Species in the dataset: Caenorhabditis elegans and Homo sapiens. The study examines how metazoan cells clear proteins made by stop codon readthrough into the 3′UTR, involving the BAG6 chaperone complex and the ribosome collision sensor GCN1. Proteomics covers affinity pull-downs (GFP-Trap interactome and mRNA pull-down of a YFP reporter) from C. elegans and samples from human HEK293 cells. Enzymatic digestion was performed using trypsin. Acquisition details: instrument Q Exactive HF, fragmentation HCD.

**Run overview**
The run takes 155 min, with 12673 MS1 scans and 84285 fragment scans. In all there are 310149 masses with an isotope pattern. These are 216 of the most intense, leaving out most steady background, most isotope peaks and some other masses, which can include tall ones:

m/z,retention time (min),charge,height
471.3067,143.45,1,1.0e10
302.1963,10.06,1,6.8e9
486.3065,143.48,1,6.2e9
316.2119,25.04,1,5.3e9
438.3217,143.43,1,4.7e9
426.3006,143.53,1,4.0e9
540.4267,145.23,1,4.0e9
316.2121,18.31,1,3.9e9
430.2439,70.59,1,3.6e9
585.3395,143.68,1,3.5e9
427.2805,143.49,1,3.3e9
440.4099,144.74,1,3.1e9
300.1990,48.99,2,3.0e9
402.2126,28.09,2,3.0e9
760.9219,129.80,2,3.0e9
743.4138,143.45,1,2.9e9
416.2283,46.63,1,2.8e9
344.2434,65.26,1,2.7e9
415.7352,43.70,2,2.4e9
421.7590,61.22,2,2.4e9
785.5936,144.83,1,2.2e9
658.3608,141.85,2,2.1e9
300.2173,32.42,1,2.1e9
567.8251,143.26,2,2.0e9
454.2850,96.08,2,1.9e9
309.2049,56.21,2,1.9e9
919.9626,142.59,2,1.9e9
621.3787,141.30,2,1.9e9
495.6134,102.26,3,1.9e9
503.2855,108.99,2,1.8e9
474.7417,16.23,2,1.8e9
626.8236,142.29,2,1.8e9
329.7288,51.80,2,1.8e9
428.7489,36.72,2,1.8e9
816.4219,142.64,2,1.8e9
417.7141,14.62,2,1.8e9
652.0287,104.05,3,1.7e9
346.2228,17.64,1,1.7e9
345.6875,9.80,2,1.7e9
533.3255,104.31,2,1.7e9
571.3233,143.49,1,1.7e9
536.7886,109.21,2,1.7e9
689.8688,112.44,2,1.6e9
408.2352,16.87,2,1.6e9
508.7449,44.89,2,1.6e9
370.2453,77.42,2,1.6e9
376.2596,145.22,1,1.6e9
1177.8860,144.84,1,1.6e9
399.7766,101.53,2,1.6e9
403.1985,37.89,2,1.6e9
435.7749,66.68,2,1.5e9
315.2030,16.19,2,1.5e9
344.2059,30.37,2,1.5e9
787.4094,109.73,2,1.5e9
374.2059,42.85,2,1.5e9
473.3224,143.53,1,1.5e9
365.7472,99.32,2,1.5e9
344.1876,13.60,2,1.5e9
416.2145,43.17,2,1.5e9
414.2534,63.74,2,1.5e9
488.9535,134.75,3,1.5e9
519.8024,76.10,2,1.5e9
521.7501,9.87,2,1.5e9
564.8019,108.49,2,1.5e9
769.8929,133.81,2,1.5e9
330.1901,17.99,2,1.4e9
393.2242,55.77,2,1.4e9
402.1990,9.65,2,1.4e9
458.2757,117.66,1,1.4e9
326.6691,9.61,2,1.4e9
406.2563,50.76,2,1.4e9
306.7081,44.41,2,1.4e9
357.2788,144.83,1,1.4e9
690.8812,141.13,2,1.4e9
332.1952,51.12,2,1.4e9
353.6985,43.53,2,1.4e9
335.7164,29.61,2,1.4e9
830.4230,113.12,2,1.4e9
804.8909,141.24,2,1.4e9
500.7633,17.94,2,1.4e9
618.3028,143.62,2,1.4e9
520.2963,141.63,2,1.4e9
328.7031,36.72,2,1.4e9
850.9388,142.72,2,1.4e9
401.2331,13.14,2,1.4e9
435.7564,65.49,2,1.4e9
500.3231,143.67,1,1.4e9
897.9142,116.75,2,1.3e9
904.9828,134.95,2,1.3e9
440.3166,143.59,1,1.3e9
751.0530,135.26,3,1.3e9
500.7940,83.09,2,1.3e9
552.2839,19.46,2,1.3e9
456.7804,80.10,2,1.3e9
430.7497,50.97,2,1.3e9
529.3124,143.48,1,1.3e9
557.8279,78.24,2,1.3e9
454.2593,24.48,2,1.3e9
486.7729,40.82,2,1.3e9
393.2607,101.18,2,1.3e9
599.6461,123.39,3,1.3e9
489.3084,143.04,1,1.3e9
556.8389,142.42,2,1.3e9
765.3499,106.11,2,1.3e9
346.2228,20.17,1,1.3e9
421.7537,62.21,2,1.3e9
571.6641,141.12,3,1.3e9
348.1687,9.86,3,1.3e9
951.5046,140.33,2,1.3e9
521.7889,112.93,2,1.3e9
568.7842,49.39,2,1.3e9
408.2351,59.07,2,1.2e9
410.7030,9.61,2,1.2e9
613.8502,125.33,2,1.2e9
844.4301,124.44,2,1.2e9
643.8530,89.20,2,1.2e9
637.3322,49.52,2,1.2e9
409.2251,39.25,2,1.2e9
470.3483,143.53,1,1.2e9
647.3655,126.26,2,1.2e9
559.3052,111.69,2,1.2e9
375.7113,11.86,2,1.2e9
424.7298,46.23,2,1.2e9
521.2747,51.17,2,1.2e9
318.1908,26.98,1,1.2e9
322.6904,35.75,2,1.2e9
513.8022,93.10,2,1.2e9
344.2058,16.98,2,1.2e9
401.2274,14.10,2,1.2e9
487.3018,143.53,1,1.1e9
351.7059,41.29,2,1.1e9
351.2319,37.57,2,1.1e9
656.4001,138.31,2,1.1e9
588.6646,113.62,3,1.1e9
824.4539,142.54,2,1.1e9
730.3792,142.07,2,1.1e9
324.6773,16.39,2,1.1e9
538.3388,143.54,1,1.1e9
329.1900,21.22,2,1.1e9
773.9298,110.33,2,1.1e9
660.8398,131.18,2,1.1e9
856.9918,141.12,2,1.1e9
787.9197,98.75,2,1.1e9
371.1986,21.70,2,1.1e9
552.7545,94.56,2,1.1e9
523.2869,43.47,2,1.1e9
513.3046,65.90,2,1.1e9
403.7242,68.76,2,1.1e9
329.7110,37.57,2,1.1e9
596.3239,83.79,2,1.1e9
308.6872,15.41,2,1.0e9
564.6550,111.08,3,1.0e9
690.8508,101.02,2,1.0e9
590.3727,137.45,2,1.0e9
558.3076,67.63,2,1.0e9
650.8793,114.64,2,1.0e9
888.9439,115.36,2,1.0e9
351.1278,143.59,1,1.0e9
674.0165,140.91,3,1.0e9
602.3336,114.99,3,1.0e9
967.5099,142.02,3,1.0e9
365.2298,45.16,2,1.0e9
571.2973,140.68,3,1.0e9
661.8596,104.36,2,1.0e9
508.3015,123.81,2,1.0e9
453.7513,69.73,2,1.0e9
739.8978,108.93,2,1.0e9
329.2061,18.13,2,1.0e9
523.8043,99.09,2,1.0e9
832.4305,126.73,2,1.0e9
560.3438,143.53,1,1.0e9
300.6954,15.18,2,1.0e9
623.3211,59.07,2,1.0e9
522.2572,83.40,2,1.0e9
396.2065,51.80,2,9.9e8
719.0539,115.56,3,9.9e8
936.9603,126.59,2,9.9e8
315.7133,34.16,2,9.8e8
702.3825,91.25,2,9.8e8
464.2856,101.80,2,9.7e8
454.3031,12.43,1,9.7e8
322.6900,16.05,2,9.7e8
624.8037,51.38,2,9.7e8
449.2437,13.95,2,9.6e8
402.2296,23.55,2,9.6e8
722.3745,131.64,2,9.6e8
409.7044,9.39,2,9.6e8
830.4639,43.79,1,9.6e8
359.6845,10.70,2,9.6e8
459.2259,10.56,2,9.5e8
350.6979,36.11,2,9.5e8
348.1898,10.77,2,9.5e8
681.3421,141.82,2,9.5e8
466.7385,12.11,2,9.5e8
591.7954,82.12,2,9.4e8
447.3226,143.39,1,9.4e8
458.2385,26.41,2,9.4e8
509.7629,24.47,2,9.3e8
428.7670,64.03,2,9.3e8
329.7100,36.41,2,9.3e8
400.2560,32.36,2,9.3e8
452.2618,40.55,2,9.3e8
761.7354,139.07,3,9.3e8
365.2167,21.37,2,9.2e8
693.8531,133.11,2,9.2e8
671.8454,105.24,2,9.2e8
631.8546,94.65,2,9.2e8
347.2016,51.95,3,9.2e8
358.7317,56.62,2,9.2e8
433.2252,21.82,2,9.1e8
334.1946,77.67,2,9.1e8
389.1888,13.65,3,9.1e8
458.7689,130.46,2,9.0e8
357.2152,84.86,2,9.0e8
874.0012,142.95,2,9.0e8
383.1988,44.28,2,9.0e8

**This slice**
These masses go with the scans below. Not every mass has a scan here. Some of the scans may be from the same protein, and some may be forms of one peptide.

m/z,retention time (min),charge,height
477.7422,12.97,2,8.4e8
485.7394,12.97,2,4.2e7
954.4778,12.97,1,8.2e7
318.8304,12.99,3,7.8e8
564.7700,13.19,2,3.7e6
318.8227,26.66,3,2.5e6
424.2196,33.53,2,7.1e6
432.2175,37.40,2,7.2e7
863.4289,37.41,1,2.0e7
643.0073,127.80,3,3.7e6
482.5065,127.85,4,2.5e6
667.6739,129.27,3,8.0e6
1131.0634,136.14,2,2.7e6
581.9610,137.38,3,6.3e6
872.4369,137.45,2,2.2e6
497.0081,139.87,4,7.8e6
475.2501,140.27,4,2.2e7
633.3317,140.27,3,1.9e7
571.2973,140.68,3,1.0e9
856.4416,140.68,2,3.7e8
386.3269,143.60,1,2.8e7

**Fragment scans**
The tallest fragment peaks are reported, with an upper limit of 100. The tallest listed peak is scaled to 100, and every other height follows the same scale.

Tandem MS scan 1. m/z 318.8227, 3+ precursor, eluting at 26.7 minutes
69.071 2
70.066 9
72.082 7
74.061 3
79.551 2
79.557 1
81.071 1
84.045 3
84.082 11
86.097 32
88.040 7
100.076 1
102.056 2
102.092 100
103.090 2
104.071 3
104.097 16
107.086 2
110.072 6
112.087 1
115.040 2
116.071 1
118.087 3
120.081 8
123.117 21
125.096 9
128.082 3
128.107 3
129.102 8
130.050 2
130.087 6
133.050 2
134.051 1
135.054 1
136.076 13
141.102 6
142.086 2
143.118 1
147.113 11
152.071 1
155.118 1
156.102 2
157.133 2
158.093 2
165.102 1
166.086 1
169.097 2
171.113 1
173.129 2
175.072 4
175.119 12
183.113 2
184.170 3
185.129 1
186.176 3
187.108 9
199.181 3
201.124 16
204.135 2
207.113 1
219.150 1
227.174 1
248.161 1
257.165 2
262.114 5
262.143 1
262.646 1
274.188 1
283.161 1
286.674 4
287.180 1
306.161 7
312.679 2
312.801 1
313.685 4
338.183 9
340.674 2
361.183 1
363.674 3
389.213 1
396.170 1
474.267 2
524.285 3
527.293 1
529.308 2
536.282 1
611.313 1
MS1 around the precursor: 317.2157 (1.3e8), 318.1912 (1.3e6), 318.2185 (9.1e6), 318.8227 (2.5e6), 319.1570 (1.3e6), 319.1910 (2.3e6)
Likeliest peptide: DIDSK(cm)YR
Confidence: moderate
Peaks accounted for:
m/z 79.551: y1-NH3++
m/z 86.097: immonium L/I
m/z 88.040: a1
m/z 112.087: immonium R-NH3
m/z 136.076: immonium Y
m/z 158.093: y1-NH3
m/z 175.119: y1
m/z 201.124: a2
m/z 262.646: y3++
m/z 306.161: y4++
m/z 338.183: y2
m/z 363.674: y5++
m/z 524.285: y3
m/z 611.313: y4

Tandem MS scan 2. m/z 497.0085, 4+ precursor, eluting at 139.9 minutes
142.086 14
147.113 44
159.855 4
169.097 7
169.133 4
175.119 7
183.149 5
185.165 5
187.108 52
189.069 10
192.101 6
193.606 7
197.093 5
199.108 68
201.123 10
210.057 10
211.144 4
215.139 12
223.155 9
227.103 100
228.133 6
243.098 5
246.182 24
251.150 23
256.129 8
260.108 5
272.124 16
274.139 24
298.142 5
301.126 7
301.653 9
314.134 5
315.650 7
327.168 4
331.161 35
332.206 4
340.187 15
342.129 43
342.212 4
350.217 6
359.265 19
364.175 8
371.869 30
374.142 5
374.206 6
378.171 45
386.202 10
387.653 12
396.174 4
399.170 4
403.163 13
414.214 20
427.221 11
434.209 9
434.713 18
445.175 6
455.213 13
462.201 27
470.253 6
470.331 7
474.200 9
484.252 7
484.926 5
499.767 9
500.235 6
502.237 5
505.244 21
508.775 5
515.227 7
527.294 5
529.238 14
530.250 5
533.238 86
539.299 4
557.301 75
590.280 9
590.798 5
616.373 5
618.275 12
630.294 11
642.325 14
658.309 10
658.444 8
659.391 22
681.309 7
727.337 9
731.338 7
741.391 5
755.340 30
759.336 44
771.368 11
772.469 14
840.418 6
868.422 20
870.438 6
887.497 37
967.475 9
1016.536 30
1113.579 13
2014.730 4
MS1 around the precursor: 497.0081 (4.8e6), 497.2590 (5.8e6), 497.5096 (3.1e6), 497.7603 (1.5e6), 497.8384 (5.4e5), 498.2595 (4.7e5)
Likeliest peptide: SK(cm)GMAPELPEDLYHLVK
Confidence: moderate
Peaks accounted for:
m/z 147.113: y1
m/z 246.182: y2
m/z 256.129: b2-H2O
m/z 260.108: GMA internal
m/z 274.139: b2
m/z 298.142: APE internal
m/z 314.134: b3-NH3
m/z 315.650: b6++
m/z 331.161: b3
m/z 340.187: PEL internal
m/z 342.129: PED internal
m/z 350.217: HLV internal
m/z 359.265: y3
m/z 371.869: y9+++
m/z 414.214: LYH internal
m/z 434.209: a4
m/z 445.175: b4-NH3
m/z 455.213: LPED internal
m/z 462.201: b4
m/z 484.926: y12+++
m/z 499.767: y8-H2O++
m/z 505.244: a5
m/z 508.775: y8++
m/z 515.227: b5-H2O
m/z 527.294: LYHL internal
m/z 529.238: DLYH internal
m/z 533.238: b5
m/z 557.301: y9++
m/z 618.275: PEDLY internal
m/z 630.294: b6
m/z 659.391: y5
m/z 681.309: PELPED internal
m/z 731.338: a7
m/z 755.340: PEDLYH internal
m/z 759.336: b7
m/z 772.469: y6
m/z 887.497: y7
m/z 1016.536: y8
m/z 1113.579: y9

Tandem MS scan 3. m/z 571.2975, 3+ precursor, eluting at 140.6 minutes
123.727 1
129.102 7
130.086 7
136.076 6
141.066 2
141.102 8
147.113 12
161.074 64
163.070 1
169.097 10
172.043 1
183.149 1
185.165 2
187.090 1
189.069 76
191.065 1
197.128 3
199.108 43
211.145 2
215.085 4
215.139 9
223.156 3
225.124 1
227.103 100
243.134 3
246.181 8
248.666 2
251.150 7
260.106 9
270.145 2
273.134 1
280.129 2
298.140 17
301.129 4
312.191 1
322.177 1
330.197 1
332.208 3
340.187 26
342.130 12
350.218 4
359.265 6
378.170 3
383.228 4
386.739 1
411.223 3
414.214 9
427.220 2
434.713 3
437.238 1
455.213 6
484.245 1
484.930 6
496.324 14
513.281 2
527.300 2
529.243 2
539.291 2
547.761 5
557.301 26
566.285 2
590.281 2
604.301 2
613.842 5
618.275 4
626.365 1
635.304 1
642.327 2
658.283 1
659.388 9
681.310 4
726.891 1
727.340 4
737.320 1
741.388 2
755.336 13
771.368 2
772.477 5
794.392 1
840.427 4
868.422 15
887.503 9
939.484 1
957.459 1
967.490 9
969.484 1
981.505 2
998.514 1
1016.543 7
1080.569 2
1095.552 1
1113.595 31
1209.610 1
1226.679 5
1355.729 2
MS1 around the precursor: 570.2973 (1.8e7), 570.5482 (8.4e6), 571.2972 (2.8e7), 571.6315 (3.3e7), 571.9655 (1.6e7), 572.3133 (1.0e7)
Likeliest peptide: GMAPELPEDLYHLVK
Confidence: very strong
Peaks accounted for:
m/z 129.102: y1-H2O
m/z 130.086: y1-NH3
m/z 136.076: immonium Y
m/z 141.102: AP-CO internal
m/z 147.113: y1
m/z 161.074: a2
m/z 169.097: AP internal
m/z 183.149: LP-CO internal
m/z 189.069: b2
m/z 199.108: PE-CO internal
m/z 211.145: LP internal
m/z 215.139: EL-CO internal
m/z 223.156: HL-CO internal
m/z 225.124: EL-H2O internal
m/z 227.103: PE internal
m/z 243.134: EL internal
m/z 246.181: y2
m/z 248.666: y4++
m/z 251.150: HL internal
m/z 260.106: b3
m/z 273.134: YH-CO internal
m/z 280.129: APE-H2O internal
m/z 298.140: APE internal
m/z 301.129: YH internal
m/z 322.177: PEL-H2O internal
m/z 330.197: y5++
m/z 340.187: PEL internal
m/z 342.130: PED internal
m/z 350.218: HLV internal
m/z 359.265: y3
m/z 386.739: y6++
m/z 411.223: APEL internal
m/z 414.214: LYH internal
m/z 437.238: PELP internal
m/z 455.213: LPED internal
m/z 484.930: y12+++
m/z 496.324: y4
m/z 513.281: YHLV internal
m/z 527.300: LYHL internal
m/z 529.243: DLYH internal
m/z 557.301: y9++
m/z 566.285: PELPE internal
m/z 613.842: y10++
m/z 618.275: PEDLY internal
m/z 659.388: y5
m/z 681.310: PELPED internal
m/z 726.891: y12++
m/z 755.336: PEDLYH internal
m/z 772.477: y6
m/z 887.503: y7
m/z 1016.543: y8
m/z 1113.595: y9
m/z 1226.679: y10
m/z 1355.729: y11

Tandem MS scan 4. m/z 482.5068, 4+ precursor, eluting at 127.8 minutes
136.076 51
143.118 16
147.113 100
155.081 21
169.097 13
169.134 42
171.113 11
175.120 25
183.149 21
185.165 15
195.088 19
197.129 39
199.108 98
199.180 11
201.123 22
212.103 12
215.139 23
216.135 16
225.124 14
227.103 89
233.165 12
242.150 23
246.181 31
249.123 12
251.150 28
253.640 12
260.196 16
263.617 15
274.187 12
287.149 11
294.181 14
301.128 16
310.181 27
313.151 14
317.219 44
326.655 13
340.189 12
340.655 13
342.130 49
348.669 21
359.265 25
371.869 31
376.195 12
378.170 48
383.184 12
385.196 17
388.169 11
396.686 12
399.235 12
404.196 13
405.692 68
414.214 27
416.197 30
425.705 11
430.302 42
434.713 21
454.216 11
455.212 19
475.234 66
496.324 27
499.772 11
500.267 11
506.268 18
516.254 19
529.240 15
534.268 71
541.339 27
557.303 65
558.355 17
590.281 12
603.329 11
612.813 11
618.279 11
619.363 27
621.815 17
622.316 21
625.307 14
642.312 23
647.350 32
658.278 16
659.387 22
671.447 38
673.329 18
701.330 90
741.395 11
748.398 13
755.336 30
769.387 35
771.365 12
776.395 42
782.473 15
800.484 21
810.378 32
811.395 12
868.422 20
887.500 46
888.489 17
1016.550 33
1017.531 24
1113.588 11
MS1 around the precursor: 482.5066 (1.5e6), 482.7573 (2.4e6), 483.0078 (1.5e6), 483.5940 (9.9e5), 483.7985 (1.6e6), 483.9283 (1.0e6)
Against scan 3, this peptide measures about 215.13 Da heavier. Shared peaks include scan 3's y2, y3, y4, y5, y7, y8, y9 and y9++. Shifted by that mass: that scan's b2 to 404.196 (b4 here), b3 to 475.234 (b5 here).
Likeliest peptide: SKGMAPELPEDLYHLVK
Confidence: very strong
Peaks accounted for:
m/z 136.076: immonium Y
m/z 147.113: y1
m/z 199.108: b2-NH3
m/z 216.135: b2
m/z 246.181: y2
m/z 340.189: PEL internal
m/z 342.130: PED internal
m/z 359.265: y3
m/z 371.869: y9+++
m/z 404.196: b4
m/z 414.214: LYH internal
m/z 455.212: LPED internal
m/z 475.234: b5
m/z 496.324: y4
m/z 499.772: y8-H2O++
m/z 529.240: DLYH internal
m/z 557.303: y9++
m/z 618.279: PEDLY internal
m/z 659.387: y5
m/z 701.330: b7
m/z 755.336: PEDLYH internal
m/z 887.500: y7
m/z 1016.550: y8
m/z 1113.588: y9

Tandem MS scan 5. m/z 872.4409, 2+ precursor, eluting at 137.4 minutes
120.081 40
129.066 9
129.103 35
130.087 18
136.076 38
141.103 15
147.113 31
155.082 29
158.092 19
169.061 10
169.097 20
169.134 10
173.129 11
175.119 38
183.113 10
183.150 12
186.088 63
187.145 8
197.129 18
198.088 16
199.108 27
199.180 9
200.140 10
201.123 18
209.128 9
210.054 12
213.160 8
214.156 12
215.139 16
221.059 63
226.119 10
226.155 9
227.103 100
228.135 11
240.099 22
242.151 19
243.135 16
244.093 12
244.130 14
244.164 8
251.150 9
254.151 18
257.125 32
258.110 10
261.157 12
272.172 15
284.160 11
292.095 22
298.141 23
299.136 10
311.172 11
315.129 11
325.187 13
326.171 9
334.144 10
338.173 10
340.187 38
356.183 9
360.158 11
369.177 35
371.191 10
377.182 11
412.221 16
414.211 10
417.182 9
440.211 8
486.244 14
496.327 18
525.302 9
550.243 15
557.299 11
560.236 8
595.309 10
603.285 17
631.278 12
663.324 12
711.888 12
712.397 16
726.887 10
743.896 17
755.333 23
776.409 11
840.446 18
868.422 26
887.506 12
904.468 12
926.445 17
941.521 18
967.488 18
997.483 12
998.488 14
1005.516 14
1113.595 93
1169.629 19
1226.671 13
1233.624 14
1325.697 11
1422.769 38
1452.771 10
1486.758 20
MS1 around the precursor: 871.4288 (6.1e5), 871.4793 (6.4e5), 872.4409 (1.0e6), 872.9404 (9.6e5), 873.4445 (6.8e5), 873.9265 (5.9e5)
Relative to scan 3, this peptide measures about 32.00 Da heavier. Shared peaks include that scan's y1, y4, y7, y9, y9++, y10 and y12++. Moved by the same mass: that scan's b2 to 221.059, b3 to 292.095.
Likeliest peptide: GM(diox)APELPEDLYHLVK
Confidence: strong
Peaks accounted for:
m/z 129.103: y1-H2O
m/z 130.087: y1-NH3
m/z 136.076: immonium Y
m/z 147.113: y1
m/z 221.059: b2
m/z 292.095: b3
m/z 496.327: y4
m/z 557.299: y9++
m/z 603.285: a6
m/z 631.278: b6
m/z 726.887: y12++
m/z 887.506: y7
m/z 1113.595: y9
m/z 1226.671: y10
m/z 1452.771: y12

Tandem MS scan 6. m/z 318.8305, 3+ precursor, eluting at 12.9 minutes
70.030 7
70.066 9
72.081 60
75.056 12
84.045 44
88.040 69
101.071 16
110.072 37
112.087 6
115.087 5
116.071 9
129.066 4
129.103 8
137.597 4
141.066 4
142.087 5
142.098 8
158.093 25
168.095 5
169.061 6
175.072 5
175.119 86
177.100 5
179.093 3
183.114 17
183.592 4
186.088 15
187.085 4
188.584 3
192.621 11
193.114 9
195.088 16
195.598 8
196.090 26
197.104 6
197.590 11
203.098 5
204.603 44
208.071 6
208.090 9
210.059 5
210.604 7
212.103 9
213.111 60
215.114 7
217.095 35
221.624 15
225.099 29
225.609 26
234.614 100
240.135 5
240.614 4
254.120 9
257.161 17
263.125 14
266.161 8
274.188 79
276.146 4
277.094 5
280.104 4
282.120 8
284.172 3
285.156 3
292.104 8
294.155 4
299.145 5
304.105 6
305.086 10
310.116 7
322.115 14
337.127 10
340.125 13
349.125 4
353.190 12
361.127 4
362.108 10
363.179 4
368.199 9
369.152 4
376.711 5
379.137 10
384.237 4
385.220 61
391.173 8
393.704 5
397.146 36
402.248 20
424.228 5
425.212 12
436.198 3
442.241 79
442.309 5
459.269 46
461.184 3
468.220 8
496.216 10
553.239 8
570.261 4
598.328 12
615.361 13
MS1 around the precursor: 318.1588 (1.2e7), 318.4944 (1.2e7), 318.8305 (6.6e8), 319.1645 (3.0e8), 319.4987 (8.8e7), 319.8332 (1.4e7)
Likeliest peptide: DSHGVGQVR
Confidence: very strong
Peaks accounted for:
m/z 72.081: immonium V
m/z 84.045: immonium Q-NH3
m/z 88.040: a1
m/z 101.071: immonium Q
m/z 110.072: immonium H
m/z 112.087: immonium R-NH3
m/z 137.597: y2++
m/z 158.093: y1-NH3
m/z 175.072: a2
m/z 175.119: y1
m/z 186.088: GQ internal
m/z 193.114: y3-NH3++
m/z 195.088: HG internal
m/z 197.104: SH-CO internal
m/z 221.624: y4-NH3++
m/z 225.099: SH internal
m/z 257.161: y2-NH3
m/z 274.188: y2
m/z 282.120: SHG internal
m/z 285.156: VGQ internal
m/z 294.155: HGV internal
m/z 322.115: b3-H2O
m/z 340.125: b3
m/z 368.199: y7-NH3++
m/z 369.152: a4
m/z 376.711: y7++
m/z 379.137: b4-H2O
m/z 384.237: y3-H2O
m/z 385.220: y3-NH3
m/z 397.146: b4
m/z 402.248: y3
m/z 442.241: y4-NH3
m/z 459.269: y4
m/z 468.220: a5
m/z 496.216: b5
m/z 553.239: b6
m/z 598.328: y6-NH3
m/z 615.361: y6

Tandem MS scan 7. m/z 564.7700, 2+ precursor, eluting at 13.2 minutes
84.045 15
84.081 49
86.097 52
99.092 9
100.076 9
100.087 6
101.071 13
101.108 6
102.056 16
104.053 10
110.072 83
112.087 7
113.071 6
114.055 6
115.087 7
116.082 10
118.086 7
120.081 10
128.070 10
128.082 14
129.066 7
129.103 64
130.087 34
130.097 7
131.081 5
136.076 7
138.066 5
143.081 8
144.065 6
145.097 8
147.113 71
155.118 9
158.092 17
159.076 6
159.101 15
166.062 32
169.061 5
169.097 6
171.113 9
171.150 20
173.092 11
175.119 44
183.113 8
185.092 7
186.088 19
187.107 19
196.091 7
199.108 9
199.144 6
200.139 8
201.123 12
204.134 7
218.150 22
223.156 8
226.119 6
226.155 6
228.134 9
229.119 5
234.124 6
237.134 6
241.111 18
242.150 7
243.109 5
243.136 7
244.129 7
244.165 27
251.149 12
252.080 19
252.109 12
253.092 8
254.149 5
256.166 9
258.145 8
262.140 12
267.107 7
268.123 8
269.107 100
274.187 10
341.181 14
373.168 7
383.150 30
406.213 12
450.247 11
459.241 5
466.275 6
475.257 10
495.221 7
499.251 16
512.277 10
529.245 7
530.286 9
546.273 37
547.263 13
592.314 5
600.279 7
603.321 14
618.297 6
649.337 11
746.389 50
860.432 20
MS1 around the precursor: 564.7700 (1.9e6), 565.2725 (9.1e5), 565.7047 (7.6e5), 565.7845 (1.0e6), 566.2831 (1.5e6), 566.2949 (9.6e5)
Likeliest peptide: MHNPGK(cm)GMAK
Confidence: moderate
Peaks accounted for:
m/z 84.081: immonium K-NH3
m/z 101.108: immonium K
m/z 104.053: immonium M
m/z 110.072: immonium H
m/z 129.103: y1-H2O
m/z 130.087: y1-NH3
m/z 147.113: y1
m/z 200.139: y2-H2O
m/z 201.123: y2-NH3
m/z 218.150: y2
m/z 241.111: a2
m/z 269.107: b2
m/z 341.181: PGK(cm) internal
m/z 383.150: b3
m/z 406.213: y4
m/z 499.251: y9++
m/z 529.245: PGK(cm)GM internal
m/z 592.314: y5
m/z 600.279: PGK(cm)GMA internal
m/z 649.337: y6
m/z 746.389: y7
m/z 860.432: y8

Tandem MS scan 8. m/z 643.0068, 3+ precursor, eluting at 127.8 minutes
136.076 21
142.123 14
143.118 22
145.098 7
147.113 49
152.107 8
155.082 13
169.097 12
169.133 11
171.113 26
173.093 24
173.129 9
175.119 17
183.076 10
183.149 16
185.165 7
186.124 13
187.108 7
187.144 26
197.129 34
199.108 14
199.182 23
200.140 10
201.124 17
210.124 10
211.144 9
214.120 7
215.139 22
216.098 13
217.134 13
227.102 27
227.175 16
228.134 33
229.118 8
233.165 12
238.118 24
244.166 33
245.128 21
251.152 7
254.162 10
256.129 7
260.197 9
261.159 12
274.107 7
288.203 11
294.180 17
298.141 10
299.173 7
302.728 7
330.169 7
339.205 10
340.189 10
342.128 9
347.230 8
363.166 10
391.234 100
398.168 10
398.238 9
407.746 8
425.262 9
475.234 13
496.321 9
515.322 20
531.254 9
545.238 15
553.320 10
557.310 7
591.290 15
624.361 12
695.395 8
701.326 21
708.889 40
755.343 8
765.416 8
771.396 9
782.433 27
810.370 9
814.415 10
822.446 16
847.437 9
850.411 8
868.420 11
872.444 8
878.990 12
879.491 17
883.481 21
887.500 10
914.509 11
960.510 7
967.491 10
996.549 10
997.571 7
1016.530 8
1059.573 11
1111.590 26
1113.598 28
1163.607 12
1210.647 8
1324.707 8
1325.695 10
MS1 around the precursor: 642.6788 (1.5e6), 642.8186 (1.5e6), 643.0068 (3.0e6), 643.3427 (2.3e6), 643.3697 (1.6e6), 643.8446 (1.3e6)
The same neutral mass as scan 4, at another charge and at about the same time. Shared peaks include that scan's b5, b7, y1, y4, y7, y8, y9 and y9++.
Likeliest peptide: SKGMAPELPEDLYHLVK
Confidence: strong
Peaks accounted for:
m/z 136.076: immonium Y
m/z 147.113: y1
m/z 199.108: b2-NH3
m/z 229.118: b5-H2O++
m/z 238.118: b5++
m/z 256.129: b3-NH3
m/z 475.234: b5
m/z 496.321: y4
m/z 557.310: y9++
m/z 701.326: b7
m/z 814.415: b8
m/z 847.437: y15-H2O++
m/z 887.500: y7
m/z 1016.530: y8
m/z 1113.598: y9
Probable co-eluting peptide: VALNLPRPPPPEMPASLK, charge 3, m/z 643.03; its peaks: b2 171.113, y2 260.197, y3 347.230, b4 398.238, y5 515.322, y11 1163.607

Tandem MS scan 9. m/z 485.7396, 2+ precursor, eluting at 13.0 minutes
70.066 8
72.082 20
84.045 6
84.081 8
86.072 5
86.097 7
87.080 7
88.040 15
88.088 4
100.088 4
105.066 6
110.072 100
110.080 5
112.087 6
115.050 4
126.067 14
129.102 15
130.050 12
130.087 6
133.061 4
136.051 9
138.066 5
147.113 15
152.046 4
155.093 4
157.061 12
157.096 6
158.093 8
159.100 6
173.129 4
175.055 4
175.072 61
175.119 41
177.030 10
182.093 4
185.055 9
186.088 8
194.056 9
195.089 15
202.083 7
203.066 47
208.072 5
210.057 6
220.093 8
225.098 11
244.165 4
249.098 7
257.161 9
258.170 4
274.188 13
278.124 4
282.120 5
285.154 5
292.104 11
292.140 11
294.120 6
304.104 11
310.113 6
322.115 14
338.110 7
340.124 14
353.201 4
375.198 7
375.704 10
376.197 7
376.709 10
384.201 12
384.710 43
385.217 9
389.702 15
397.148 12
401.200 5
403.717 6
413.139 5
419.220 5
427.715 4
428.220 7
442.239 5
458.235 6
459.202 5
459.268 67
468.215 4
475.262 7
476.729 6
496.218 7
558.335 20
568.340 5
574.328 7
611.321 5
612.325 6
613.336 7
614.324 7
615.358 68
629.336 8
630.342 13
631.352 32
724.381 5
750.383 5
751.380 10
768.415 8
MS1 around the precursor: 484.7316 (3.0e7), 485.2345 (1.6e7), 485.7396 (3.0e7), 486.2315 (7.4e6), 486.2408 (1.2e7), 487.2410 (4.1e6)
Likeliest peptide: not identified

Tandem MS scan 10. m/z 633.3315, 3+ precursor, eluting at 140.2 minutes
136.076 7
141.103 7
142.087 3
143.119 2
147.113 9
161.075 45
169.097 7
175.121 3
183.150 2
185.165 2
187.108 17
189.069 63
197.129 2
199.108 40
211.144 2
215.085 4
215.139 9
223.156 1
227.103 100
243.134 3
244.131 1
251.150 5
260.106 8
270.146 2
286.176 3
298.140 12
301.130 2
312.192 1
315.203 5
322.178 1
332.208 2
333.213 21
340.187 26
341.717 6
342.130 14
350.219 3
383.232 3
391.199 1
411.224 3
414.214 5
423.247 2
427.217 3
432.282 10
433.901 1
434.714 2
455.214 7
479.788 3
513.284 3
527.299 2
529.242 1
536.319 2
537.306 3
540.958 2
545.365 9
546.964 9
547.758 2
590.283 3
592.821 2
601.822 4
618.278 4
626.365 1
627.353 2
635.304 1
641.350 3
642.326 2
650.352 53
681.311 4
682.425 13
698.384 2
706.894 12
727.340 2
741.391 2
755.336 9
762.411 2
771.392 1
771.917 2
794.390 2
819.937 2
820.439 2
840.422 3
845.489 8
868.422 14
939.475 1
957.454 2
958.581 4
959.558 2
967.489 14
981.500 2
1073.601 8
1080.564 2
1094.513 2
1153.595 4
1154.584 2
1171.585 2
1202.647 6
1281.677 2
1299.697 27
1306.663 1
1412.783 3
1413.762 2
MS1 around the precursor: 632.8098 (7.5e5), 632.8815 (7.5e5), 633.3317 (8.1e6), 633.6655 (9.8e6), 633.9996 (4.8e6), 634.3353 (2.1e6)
Against scan 3, the neutral mass is about 186.10 Da heavier. Recurring here: scan 3's b2, b3 and y1. Moved by the same mass, divided by the ion's charge: scan 3's y2 to 432.282 (y3 here), y3 to 545.365 (y4 here), y4 to 682.425 (y5 here), y4++ to 341.717 (y5++ here), y5 to 845.489 (y6 here).
Likeliest peptide: GMAPELPEDLYHLVK(cm)K
Confidence: moderate
Peaks accounted for:
m/z 136.076: immonium Y
m/z 141.103: AP-CO internal
m/z 147.113: y1
m/z 161.075: a2
m/z 169.097: AP internal
m/z 183.150: LP-CO internal
m/z 189.069: b2
m/z 199.108: PE-CO internal
m/z 211.144: LP internal
m/z 215.139: EL-CO internal
m/z 223.156: HL-CO internal
m/z 227.103: PE internal
m/z 243.134: EL internal
m/z 251.150: HL internal
m/z 260.106: b3
m/z 286.176: VK(cm) internal
m/z 298.140: APE internal
m/z 301.130: YH internal
m/z 315.203: y2-H2O
m/z 322.178: PEL-H2O internal
m/z 333.213: y2
m/z 340.187: PEL internal
m/z 341.717: y5++
m/z 342.130: PED internal
m/z 350.219: HLV internal
m/z 411.224: APEL internal
m/z 414.214: LYH internal
m/z 423.247: y6++
m/z 432.282: y3
m/z 455.214: LPED internal
m/z 479.788: y7++
m/z 513.284: YHLV internal
m/z 527.299: LYHL internal
m/z 529.242: DLYH internal
m/z 536.319: HLVK(cm) internal
m/z 537.306: y8++
m/z 545.365: y4
m/z 546.964: y13+++
m/z 592.821: y9-H2O++
m/z 601.822: y9++
m/z 618.278: PEDLY internal
m/z 641.350: y10-H2O++
m/z 650.352: y10++
m/z 681.311: PELPED internal
m/z 682.425: y5
m/z 698.384: y11-NH3++
m/z 706.894: y11++
m/z 755.336: PEDLYH internal
m/z 762.411: y12-H2O++
m/z 819.937: y13++
m/z 820.439: y13++ 13C
m/z 845.489: y6
m/z 958.581: y7
m/z 1073.601: y8
m/z 1202.647: y9
m/z 1281.677: y10-H2O
m/z 1299.697: y10
m/z 1412.783: y11

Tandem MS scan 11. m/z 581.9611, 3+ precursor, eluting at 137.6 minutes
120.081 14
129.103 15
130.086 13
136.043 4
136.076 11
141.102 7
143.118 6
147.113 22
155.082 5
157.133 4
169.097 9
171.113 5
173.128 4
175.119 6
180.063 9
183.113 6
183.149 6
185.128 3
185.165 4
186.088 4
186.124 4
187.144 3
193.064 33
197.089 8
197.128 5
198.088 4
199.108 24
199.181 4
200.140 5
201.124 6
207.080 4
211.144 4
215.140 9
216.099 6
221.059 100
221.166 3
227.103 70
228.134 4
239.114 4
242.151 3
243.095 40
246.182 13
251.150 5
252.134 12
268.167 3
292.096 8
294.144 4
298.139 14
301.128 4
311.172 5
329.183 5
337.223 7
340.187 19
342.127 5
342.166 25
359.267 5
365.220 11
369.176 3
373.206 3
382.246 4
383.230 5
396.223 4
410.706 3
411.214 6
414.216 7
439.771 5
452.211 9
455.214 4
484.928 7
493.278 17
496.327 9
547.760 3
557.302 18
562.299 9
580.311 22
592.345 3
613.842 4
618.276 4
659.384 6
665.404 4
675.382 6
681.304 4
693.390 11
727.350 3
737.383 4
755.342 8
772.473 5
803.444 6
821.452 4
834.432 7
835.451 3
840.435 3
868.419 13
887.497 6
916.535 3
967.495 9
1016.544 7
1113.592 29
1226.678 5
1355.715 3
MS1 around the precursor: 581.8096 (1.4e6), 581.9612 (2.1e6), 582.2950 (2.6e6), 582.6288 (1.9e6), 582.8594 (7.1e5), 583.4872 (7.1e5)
Same neutral mass as scan 5, at another charge and at about the same time. Shared peaks include that scan's b2, b3, y1, y4, y7, y9, y9++ and y10.
Likeliest peptide: GM(diox)APELPEDLYHLVK
Confidence: strong
Peaks accounted for:
m/z 129.103: y1-H2O
m/z 130.086: y1-NH3
m/z 136.076: immonium Y
m/z 147.113: y1
m/z 193.064: a2
m/z 221.059: b2
m/z 246.182: y2
m/z 292.096: b3
m/z 298.139: APE internal
m/z 340.187: PEL internal
m/z 342.127: PED internal
m/z 359.267: y3
m/z 414.216: LYH internal
m/z 455.214: LPED internal
m/z 484.928: y12+++
m/z 496.327: y4
m/z 557.302: y9++
m/z 613.842: y10++
m/z 618.276: PEDLY internal
m/z 659.384: y5
m/z 772.473: y6
m/z 887.497: y7
m/z 1016.544: y8
m/z 1113.592: y9
m/z 1226.678: y10
m/z 1355.715: y11

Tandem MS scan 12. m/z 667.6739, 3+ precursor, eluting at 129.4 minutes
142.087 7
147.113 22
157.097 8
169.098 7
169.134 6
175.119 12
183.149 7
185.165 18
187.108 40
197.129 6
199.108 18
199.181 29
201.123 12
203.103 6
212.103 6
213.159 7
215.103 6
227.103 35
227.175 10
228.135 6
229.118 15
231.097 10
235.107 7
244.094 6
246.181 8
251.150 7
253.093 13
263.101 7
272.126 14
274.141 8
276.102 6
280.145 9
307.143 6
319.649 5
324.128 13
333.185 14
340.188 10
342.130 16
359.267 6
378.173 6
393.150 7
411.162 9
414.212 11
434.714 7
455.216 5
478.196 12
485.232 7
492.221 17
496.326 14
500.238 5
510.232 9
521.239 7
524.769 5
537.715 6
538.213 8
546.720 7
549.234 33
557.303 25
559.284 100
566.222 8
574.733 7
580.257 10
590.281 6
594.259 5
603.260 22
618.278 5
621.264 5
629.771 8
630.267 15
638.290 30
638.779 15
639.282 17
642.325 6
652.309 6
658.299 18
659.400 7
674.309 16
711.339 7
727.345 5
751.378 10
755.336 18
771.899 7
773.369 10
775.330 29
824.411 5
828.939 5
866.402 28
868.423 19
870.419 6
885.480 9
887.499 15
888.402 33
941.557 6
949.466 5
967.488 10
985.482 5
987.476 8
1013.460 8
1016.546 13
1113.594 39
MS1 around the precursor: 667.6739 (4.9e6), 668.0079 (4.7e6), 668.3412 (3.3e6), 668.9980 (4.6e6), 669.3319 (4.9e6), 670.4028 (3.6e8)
Relative to scan 8, this peptide measures about 74.00 Da heavier. The peaks in common include scan 8's y1, y4, y7, y8, y9 and y9++. Shifted by that mass: scan 8's b5 to 549.234, b7 to 775.330, b8 to 888.402.
Likeliest peptide: SK(cm)GM(ox)APELPEDLYHLVK
Confidence: moderate
Peaks accounted for:
m/z 147.113: y1
m/z 246.181: y2
m/z 274.141: b2
m/z 276.102: GM(ox)A internal
m/z 340.188: PEL internal
m/z 342.130: PED internal
m/z 359.267: y3
m/z 414.212: LYH internal
m/z 455.216: LPED internal
m/z 478.196: b4
m/z 496.326: y4
m/z 521.239: a5
m/z 549.234: b5
m/z 557.303: y9++
m/z 618.278: PEDLY internal
m/z 755.336: PEDLYH internal
m/z 775.330: b7
m/z 824.411: b8-CH4SO
m/z 887.499: y7
m/z 888.402: b8
m/z 1016.546: y8
m/z 1113.594: y9

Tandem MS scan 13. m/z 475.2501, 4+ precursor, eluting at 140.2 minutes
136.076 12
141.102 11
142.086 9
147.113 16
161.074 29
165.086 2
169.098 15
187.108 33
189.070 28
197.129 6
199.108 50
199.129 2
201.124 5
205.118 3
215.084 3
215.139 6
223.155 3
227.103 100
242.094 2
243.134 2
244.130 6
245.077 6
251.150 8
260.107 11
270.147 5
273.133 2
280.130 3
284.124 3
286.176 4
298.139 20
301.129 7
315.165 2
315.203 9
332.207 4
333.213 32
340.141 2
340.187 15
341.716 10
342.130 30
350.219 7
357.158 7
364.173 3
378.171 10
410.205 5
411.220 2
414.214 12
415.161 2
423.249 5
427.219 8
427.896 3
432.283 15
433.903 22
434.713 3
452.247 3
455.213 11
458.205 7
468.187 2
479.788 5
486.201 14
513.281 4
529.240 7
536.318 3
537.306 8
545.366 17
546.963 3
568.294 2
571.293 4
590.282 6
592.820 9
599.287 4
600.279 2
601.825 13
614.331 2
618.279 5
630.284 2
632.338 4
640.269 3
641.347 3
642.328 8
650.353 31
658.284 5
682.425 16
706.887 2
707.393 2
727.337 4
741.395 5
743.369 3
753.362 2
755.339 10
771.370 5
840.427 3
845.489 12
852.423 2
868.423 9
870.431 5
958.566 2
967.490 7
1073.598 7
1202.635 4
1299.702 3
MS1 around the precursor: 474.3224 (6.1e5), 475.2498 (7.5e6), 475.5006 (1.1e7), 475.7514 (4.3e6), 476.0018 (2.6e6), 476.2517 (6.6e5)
Against scan 3, the neutral mass is about 186.10 Da heavier. Shared peaks include scan 3's b2, b3 and y1. Shifted by that mass, divided by the ion's charge: that scan's y2 to 432.283 (y3 here), y3 to 545.366 (y4 here), y4 to 682.425 (y5 here), y4++ to 341.716 (y5++ here), y5 to 845.489 (y6 here).
Likeliest peptide: GMAPELPEDLYHLVK(cm)K
Confidence: moderate
Other contenders: GMAPELPEDLYHLVKK(cm) (very weak)
Too few site-determining ions to place the modification firmly.
Fragments explained for the leading candidate:
m/z 136.076: immonium Y
m/z 147.113: y1
m/z 161.074: a2
m/z 189.070: b2
m/z 242.094: b3-H2O
m/z 260.107: b3
m/z 280.130: APE-H2O internal
m/z 298.139: APE internal
m/z 315.203: y2-H2O
m/z 333.213: y2
m/z 340.187: PEL internal
m/z 341.716: y5++
m/z 342.130: PED internal
m/z 350.219: HLV internal
m/z 357.158: b4
m/z 414.214: LYH internal
m/z 423.249: y6++
m/z 432.283: y3
m/z 433.903: y10+++
m/z 455.213: LPED internal
m/z 458.205: a5
m/z 468.187: b5-H2O
m/z 479.788: y7++
m/z 486.201: b5
m/z 513.281: YHLV internal
m/z 529.240: DLYH internal
m/z 536.318: HLVK(cm) internal
m/z 537.306: y8++
m/z 545.366: y4
m/z 546.963: y13+++
m/z 571.293: a6
m/z 592.820: y9-H2O++
m/z 599.287: b6
m/z 601.825: y9++
m/z 618.279: PEDLY internal
m/z 641.347: y10-H2O++
m/z 650.353: y10++
m/z 682.425: y5
m/z 706.887: y11++
m/z 707.393: y11++ 13C
m/z 755.339: PEDLYH internal
m/z 845.489: y6
m/z 958.566: y7
m/z 1073.598: y8
m/z 1202.635: y9
m/z 1299.702: y10

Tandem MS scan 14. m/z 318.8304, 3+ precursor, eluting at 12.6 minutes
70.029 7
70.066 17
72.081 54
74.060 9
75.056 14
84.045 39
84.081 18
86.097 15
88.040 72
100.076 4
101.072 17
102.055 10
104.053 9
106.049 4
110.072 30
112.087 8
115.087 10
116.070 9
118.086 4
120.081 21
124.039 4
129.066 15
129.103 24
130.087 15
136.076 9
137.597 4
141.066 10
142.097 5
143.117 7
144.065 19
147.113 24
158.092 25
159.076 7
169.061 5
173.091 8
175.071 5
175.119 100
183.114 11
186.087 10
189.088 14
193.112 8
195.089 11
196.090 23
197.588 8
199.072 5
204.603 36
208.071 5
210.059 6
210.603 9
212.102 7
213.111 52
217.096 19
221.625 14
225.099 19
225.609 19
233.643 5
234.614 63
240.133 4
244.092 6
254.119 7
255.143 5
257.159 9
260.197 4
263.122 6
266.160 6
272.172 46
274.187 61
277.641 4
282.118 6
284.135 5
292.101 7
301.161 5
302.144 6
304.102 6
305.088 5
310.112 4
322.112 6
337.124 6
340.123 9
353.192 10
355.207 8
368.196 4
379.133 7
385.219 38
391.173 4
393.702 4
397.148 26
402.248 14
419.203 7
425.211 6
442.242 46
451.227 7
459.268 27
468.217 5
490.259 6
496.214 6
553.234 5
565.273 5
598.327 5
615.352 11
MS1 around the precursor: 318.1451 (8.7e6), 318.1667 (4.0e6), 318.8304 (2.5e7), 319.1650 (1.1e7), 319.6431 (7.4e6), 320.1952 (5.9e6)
Same precursor as scan 6 and at about the same time. Recurring here: scan 6's b5, b6, y1, y2, y2++, y3, y4 and y6.
Likeliest peptide: DSHGVGQVR
Confidence: very strong
Peaks accounted for:
m/z 72.081: immonium V
m/z 84.045: immonium Q-NH3
m/z 88.040: a1
m/z 101.072: immonium Q
m/z 110.072: immonium H
m/z 112.087: immonium R-NH3
m/z 137.597: y2++
m/z 158.092: y1-NH3
m/z 175.071: a2
m/z 175.119: y1
m/z 193.112: y3-NH3++
m/z 221.625: y4-NH3++
m/z 257.159: y2-NH3
m/z 274.187: y2
m/z 282.118: SHG internal
m/z 322.112: b3-H2O
m/z 340.123: b3
m/z 368.196: y7-NH3++
m/z 379.133: b4-H2O
m/z 385.219: y3-NH3
m/z 397.148: b4
m/z 402.248: y3
m/z 442.242: y4-NH3
m/z 459.268: y4
m/z 468.217: a5
m/z 496.214: b5
m/z 553.234: b6
m/z 598.327: y6-NH3
m/z 615.352: y6

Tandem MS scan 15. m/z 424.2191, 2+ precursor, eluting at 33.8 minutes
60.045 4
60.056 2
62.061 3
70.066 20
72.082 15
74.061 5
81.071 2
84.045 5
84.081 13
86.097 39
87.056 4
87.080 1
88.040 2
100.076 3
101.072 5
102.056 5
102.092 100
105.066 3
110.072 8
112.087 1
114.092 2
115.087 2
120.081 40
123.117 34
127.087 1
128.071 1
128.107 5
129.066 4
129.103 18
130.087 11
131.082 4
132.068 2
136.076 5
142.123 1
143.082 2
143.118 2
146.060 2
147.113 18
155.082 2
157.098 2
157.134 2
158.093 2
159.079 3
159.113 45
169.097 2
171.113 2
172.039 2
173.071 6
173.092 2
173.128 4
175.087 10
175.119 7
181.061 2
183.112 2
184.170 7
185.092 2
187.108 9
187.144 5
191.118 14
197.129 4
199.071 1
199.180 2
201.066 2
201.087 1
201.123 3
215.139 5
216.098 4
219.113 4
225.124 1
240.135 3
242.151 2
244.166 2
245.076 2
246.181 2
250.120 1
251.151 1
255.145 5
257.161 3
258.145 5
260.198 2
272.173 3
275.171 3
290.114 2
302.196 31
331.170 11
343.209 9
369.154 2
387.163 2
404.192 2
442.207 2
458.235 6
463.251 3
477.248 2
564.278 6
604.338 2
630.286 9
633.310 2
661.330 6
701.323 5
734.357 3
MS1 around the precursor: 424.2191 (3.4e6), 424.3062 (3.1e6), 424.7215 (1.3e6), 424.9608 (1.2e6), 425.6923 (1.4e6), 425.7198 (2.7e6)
Likeliest peptide: SVPSW(ox)QK
Confidence: moderate
Peaks accounted for:
m/z 60.045: a1
m/z 70.066: immonium P
m/z 72.082: immonium V
m/z 84.045: immonium Q-NH3
m/z 84.081: immonium K-NH3
m/z 101.072: immonium Q
m/z 129.103: y1-H2O
m/z 130.087: y1-NH3
m/z 147.113: y1
m/z 159.113: a2
m/z 169.097: b2-H2O
m/z 187.108: b2
m/z 257.161: y2-H2O
m/z 258.145: y2-NH3
m/z 275.171: y2
m/z 331.170: y5++
m/z 477.248: y3
m/z 564.278: y4
m/z 661.330: y5
m/z 701.323: b6

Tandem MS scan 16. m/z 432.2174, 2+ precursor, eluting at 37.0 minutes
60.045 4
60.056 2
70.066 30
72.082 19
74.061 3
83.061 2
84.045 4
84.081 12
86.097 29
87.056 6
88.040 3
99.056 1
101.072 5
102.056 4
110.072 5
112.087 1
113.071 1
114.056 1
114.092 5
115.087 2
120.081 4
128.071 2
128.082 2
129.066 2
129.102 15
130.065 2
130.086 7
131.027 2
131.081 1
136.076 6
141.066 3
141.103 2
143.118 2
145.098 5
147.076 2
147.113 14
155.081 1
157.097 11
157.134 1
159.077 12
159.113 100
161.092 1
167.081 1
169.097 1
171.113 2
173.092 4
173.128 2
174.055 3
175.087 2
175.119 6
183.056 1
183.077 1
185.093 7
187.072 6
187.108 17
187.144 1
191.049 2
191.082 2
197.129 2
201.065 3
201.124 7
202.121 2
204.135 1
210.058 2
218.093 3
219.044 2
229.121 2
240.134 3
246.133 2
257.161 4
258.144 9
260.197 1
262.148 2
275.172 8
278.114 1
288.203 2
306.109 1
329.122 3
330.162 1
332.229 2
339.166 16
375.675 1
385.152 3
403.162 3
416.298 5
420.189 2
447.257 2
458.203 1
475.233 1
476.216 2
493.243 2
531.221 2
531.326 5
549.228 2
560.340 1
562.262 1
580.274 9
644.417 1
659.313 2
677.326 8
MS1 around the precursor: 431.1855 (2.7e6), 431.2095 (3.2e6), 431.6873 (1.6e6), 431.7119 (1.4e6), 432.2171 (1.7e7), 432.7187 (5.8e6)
Likeliest peptide: SVPSW(diox)QK
Confidence: strong
Peaks accounted for:
m/z 60.045: a1
m/z 70.066: immonium P
m/z 72.082: immonium V
m/z 84.045: immonium Q-NH3
m/z 84.081: immonium K-NH3
m/z 101.072: immonium Q
m/z 129.102: y1-H2O
m/z 130.086: y1-NH3
m/z 147.113: y1
m/z 157.097: PS-CO internal
m/z 159.113: a2
m/z 167.081: PS-H2O internal
m/z 169.097: b2-H2O
m/z 185.093: PS internal
m/z 187.108: b2
m/z 197.129: VP internal
m/z 257.161: y2-H2O
m/z 258.144: y2-NH3
m/z 275.172: y2
m/z 278.114: SW(diox)-CO internal
m/z 306.109: SW(diox) internal
m/z 330.162: y5-H2O++
m/z 339.166: y5++
m/z 385.152: PSW(diox)-H2O internal
m/z 403.162: PSW(diox) internal
m/z 475.233: y3-H2O
m/z 476.216: y3-NH3
m/z 493.243: y3
m/z 531.221: PSW(diox)Q internal
m/z 562.262: y4-H2O
m/z 580.274: y4
m/z 659.313: y5-H2O
m/z 677.326: y5

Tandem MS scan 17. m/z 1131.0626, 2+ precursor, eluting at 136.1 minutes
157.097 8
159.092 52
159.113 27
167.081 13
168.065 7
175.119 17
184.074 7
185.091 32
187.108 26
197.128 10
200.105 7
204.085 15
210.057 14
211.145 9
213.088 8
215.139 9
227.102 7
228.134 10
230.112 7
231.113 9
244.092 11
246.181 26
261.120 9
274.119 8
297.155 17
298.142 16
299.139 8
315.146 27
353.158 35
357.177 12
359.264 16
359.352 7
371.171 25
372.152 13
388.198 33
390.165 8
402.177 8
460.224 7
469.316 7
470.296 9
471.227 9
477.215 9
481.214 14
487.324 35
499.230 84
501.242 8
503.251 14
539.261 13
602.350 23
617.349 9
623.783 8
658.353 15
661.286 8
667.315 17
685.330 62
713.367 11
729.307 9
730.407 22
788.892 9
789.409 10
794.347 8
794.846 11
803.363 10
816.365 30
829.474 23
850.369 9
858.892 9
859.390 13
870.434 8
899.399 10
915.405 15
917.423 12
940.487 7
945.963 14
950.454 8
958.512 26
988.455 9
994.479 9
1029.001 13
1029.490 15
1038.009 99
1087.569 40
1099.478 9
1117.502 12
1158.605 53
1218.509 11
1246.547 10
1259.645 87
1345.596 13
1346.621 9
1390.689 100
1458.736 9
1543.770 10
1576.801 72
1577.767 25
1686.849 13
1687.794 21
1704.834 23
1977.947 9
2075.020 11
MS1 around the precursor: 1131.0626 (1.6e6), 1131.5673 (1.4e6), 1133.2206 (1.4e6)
Relative to scan 16, this peptide measures about 1397.69 Da heavier. Shared peaks include that scan's b2. Shifted by that mass, divided by the ion's charge: scan 16's y4 to 1977.947 (y16 here), y5 to 2075.020 (y17 here), y5++ to 1038.009 (y17++ here).
Likeliest peptide: SVPSWQK(cm)MTAEEVQDQIVK
Confidence: moderate
Peaks accounted for:
m/z 157.097: PS-CO internal
m/z 159.092: immonium W
m/z 159.113: a2
m/z 167.081: PS-H2O internal
m/z 185.091: PS internal
m/z 187.108: b2
m/z 197.128: VP internal
m/z 228.134: VQ internal
m/z 244.092: QD internal
m/z 246.181: y2
m/z 274.119: SW internal
m/z 315.146: WQ internal
m/z 353.158: PSW-H2O internal
m/z 357.177: EVQ internal
m/z 359.264: y3
m/z 371.171: PSW internal
m/z 372.152: QDQ internal
m/z 402.177: SWQ internal
m/z 469.316: y4-H2O
m/z 470.296: y4-NH3
m/z 487.324: y4
m/z 499.230: PSWQ internal
m/z 501.242: WQK(cm) internal
m/z 539.261: b5-H2O
m/z 602.350: y5
m/z 667.315: b6-H2O
m/z 685.330: b6
m/z 730.407: y6
m/z 788.892: y13++
m/z 816.365: PSWQK(cm)M internal
m/z 829.474: y7
m/z 945.963: y15++
m/z 958.512: y8
m/z 1029.001: y17-H2O++
m/z 1029.490: y17-NH3++
m/z 1038.009: y17++
m/z 1087.569: y9
m/z 1158.605: y10
m/z 1259.645: y11
m/z 1390.689: y12
m/z 1576.801: y13
m/z 1686.849: y14-H2O
m/z 1687.794: y14-NH3
m/z 1704.834: y14
m/z 1977.947: y16
m/z 2075.020: y17

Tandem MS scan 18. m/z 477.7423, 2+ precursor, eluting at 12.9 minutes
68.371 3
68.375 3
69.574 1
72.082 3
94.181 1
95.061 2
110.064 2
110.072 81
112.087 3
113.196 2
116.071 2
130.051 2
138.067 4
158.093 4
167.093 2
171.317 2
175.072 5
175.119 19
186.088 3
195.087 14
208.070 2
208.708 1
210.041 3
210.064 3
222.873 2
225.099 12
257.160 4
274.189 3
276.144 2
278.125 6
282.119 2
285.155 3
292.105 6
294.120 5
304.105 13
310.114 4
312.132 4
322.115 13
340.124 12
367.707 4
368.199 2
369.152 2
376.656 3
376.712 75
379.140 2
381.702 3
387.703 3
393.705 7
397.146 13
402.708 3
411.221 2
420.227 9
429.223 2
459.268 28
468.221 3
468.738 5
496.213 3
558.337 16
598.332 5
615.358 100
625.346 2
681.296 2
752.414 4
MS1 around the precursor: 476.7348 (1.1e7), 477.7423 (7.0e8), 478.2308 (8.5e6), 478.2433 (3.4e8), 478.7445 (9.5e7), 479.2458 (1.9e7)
Same neutral mass as scan 6, in a different charge state and at about the same time. Recurring here: scan 6's b3, b4, b5, y1, y2, y4, y6 and y7++.
Likeliest peptide: DSHGVGQVR
Confidence: very strong
Peaks accounted for:
m/z 72.082: immonium V
m/z 110.072: immonium H
m/z 112.087: immonium R-NH3
m/z 158.093: y1-NH3
m/z 167.093: HG-CO internal
m/z 175.072: a2
m/z 175.119: y1
m/z 186.088: GQ internal
m/z 195.087: HG internal
m/z 225.099: SH internal
m/z 257.160: y2-NH3
m/z 274.189: y2
m/z 282.119: SHG internal
m/z 285.155: VGQ internal
m/z 312.132: a3
m/z 322.115: b3-H2O
m/z 340.124: b3
m/z 368.199: y7-NH3++
m/z 369.152: a4
m/z 376.712: y7++
m/z 379.140: b4-H2O
m/z 397.146: b4
m/z 411.221: y8-H2O++
m/z 420.227: y8++
m/z 459.268: y4
m/z 468.221: a5
m/z 468.738: precursor-H2O++
m/z 496.213: b5
m/z 558.337: y5
m/z 598.332: y6-NH3
m/z 615.358: y6
m/z 681.296: b7
m/z 752.414: y7

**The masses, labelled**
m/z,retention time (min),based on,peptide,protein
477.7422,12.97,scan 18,DSHGVGQVR,rps-13
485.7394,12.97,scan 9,not assigned,-
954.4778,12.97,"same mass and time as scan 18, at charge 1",DSHGVGQVR,rps-13
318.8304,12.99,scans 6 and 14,DSHGVGQVR,rps-13
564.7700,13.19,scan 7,MHNPGK(cm)GMAK (uncertain),"rps-13, if the peptide is right"
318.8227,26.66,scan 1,DIDSK(cm)YR (uncertain),"rps-13, if the peptide is right"
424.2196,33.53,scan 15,SVPSW(ox)QK (uncertain),"rps-13, if the peptide is right"
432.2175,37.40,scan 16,SVPSW(diox)QK,rps-13
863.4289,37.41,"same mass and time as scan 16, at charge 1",SVPSW(diox)QK,rps-13
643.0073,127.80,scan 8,SKGMAPELPEDLYHLVK,rps-13
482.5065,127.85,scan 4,SKGMAPELPEDLYHLVK,rps-13
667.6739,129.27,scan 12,SK(cm)GM(ox)APELPEDLYHLVK (uncertain),"rps-13, if the peptide is right"
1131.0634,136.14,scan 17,SVPSWQK(cm)MTAEEVQDQIVK (uncertain),"rps-13, if the peptide is right"
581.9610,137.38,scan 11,GM(diox)APELPEDLYHLVK,rps-13
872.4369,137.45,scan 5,GM(diox)APELPEDLYHLVK,rps-13
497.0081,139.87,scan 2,SK(cm)GMAPELPEDLYHLVK (uncertain),"rps-13, if the peptide is right"
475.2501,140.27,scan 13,GMAPELPEDLYHLVK(cm)K (uncertain),"rps-13, if the peptide is right"
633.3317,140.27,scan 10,GMAPELPEDLYHLVK(cm)K (uncertain),"rps-13, if the peptide is right"
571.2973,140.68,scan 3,GMAPELPEDLYHLVK,rps-13
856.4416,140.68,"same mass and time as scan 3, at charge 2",GMAPELPEDLYHLVK,rps-13
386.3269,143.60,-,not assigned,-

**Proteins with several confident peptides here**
- Scans 3, 4, 5, 6, 8, 11, 14, 16 and 18: 4 peptides of Small ribosomal subunit protein uS15 (rps-13, P51404). These scans cover residues 21-27, 56-64 and 77-93 of its 151 residues. Scans 1, 2, 7, 10, 12, 13, 15 and 17 may belong here too.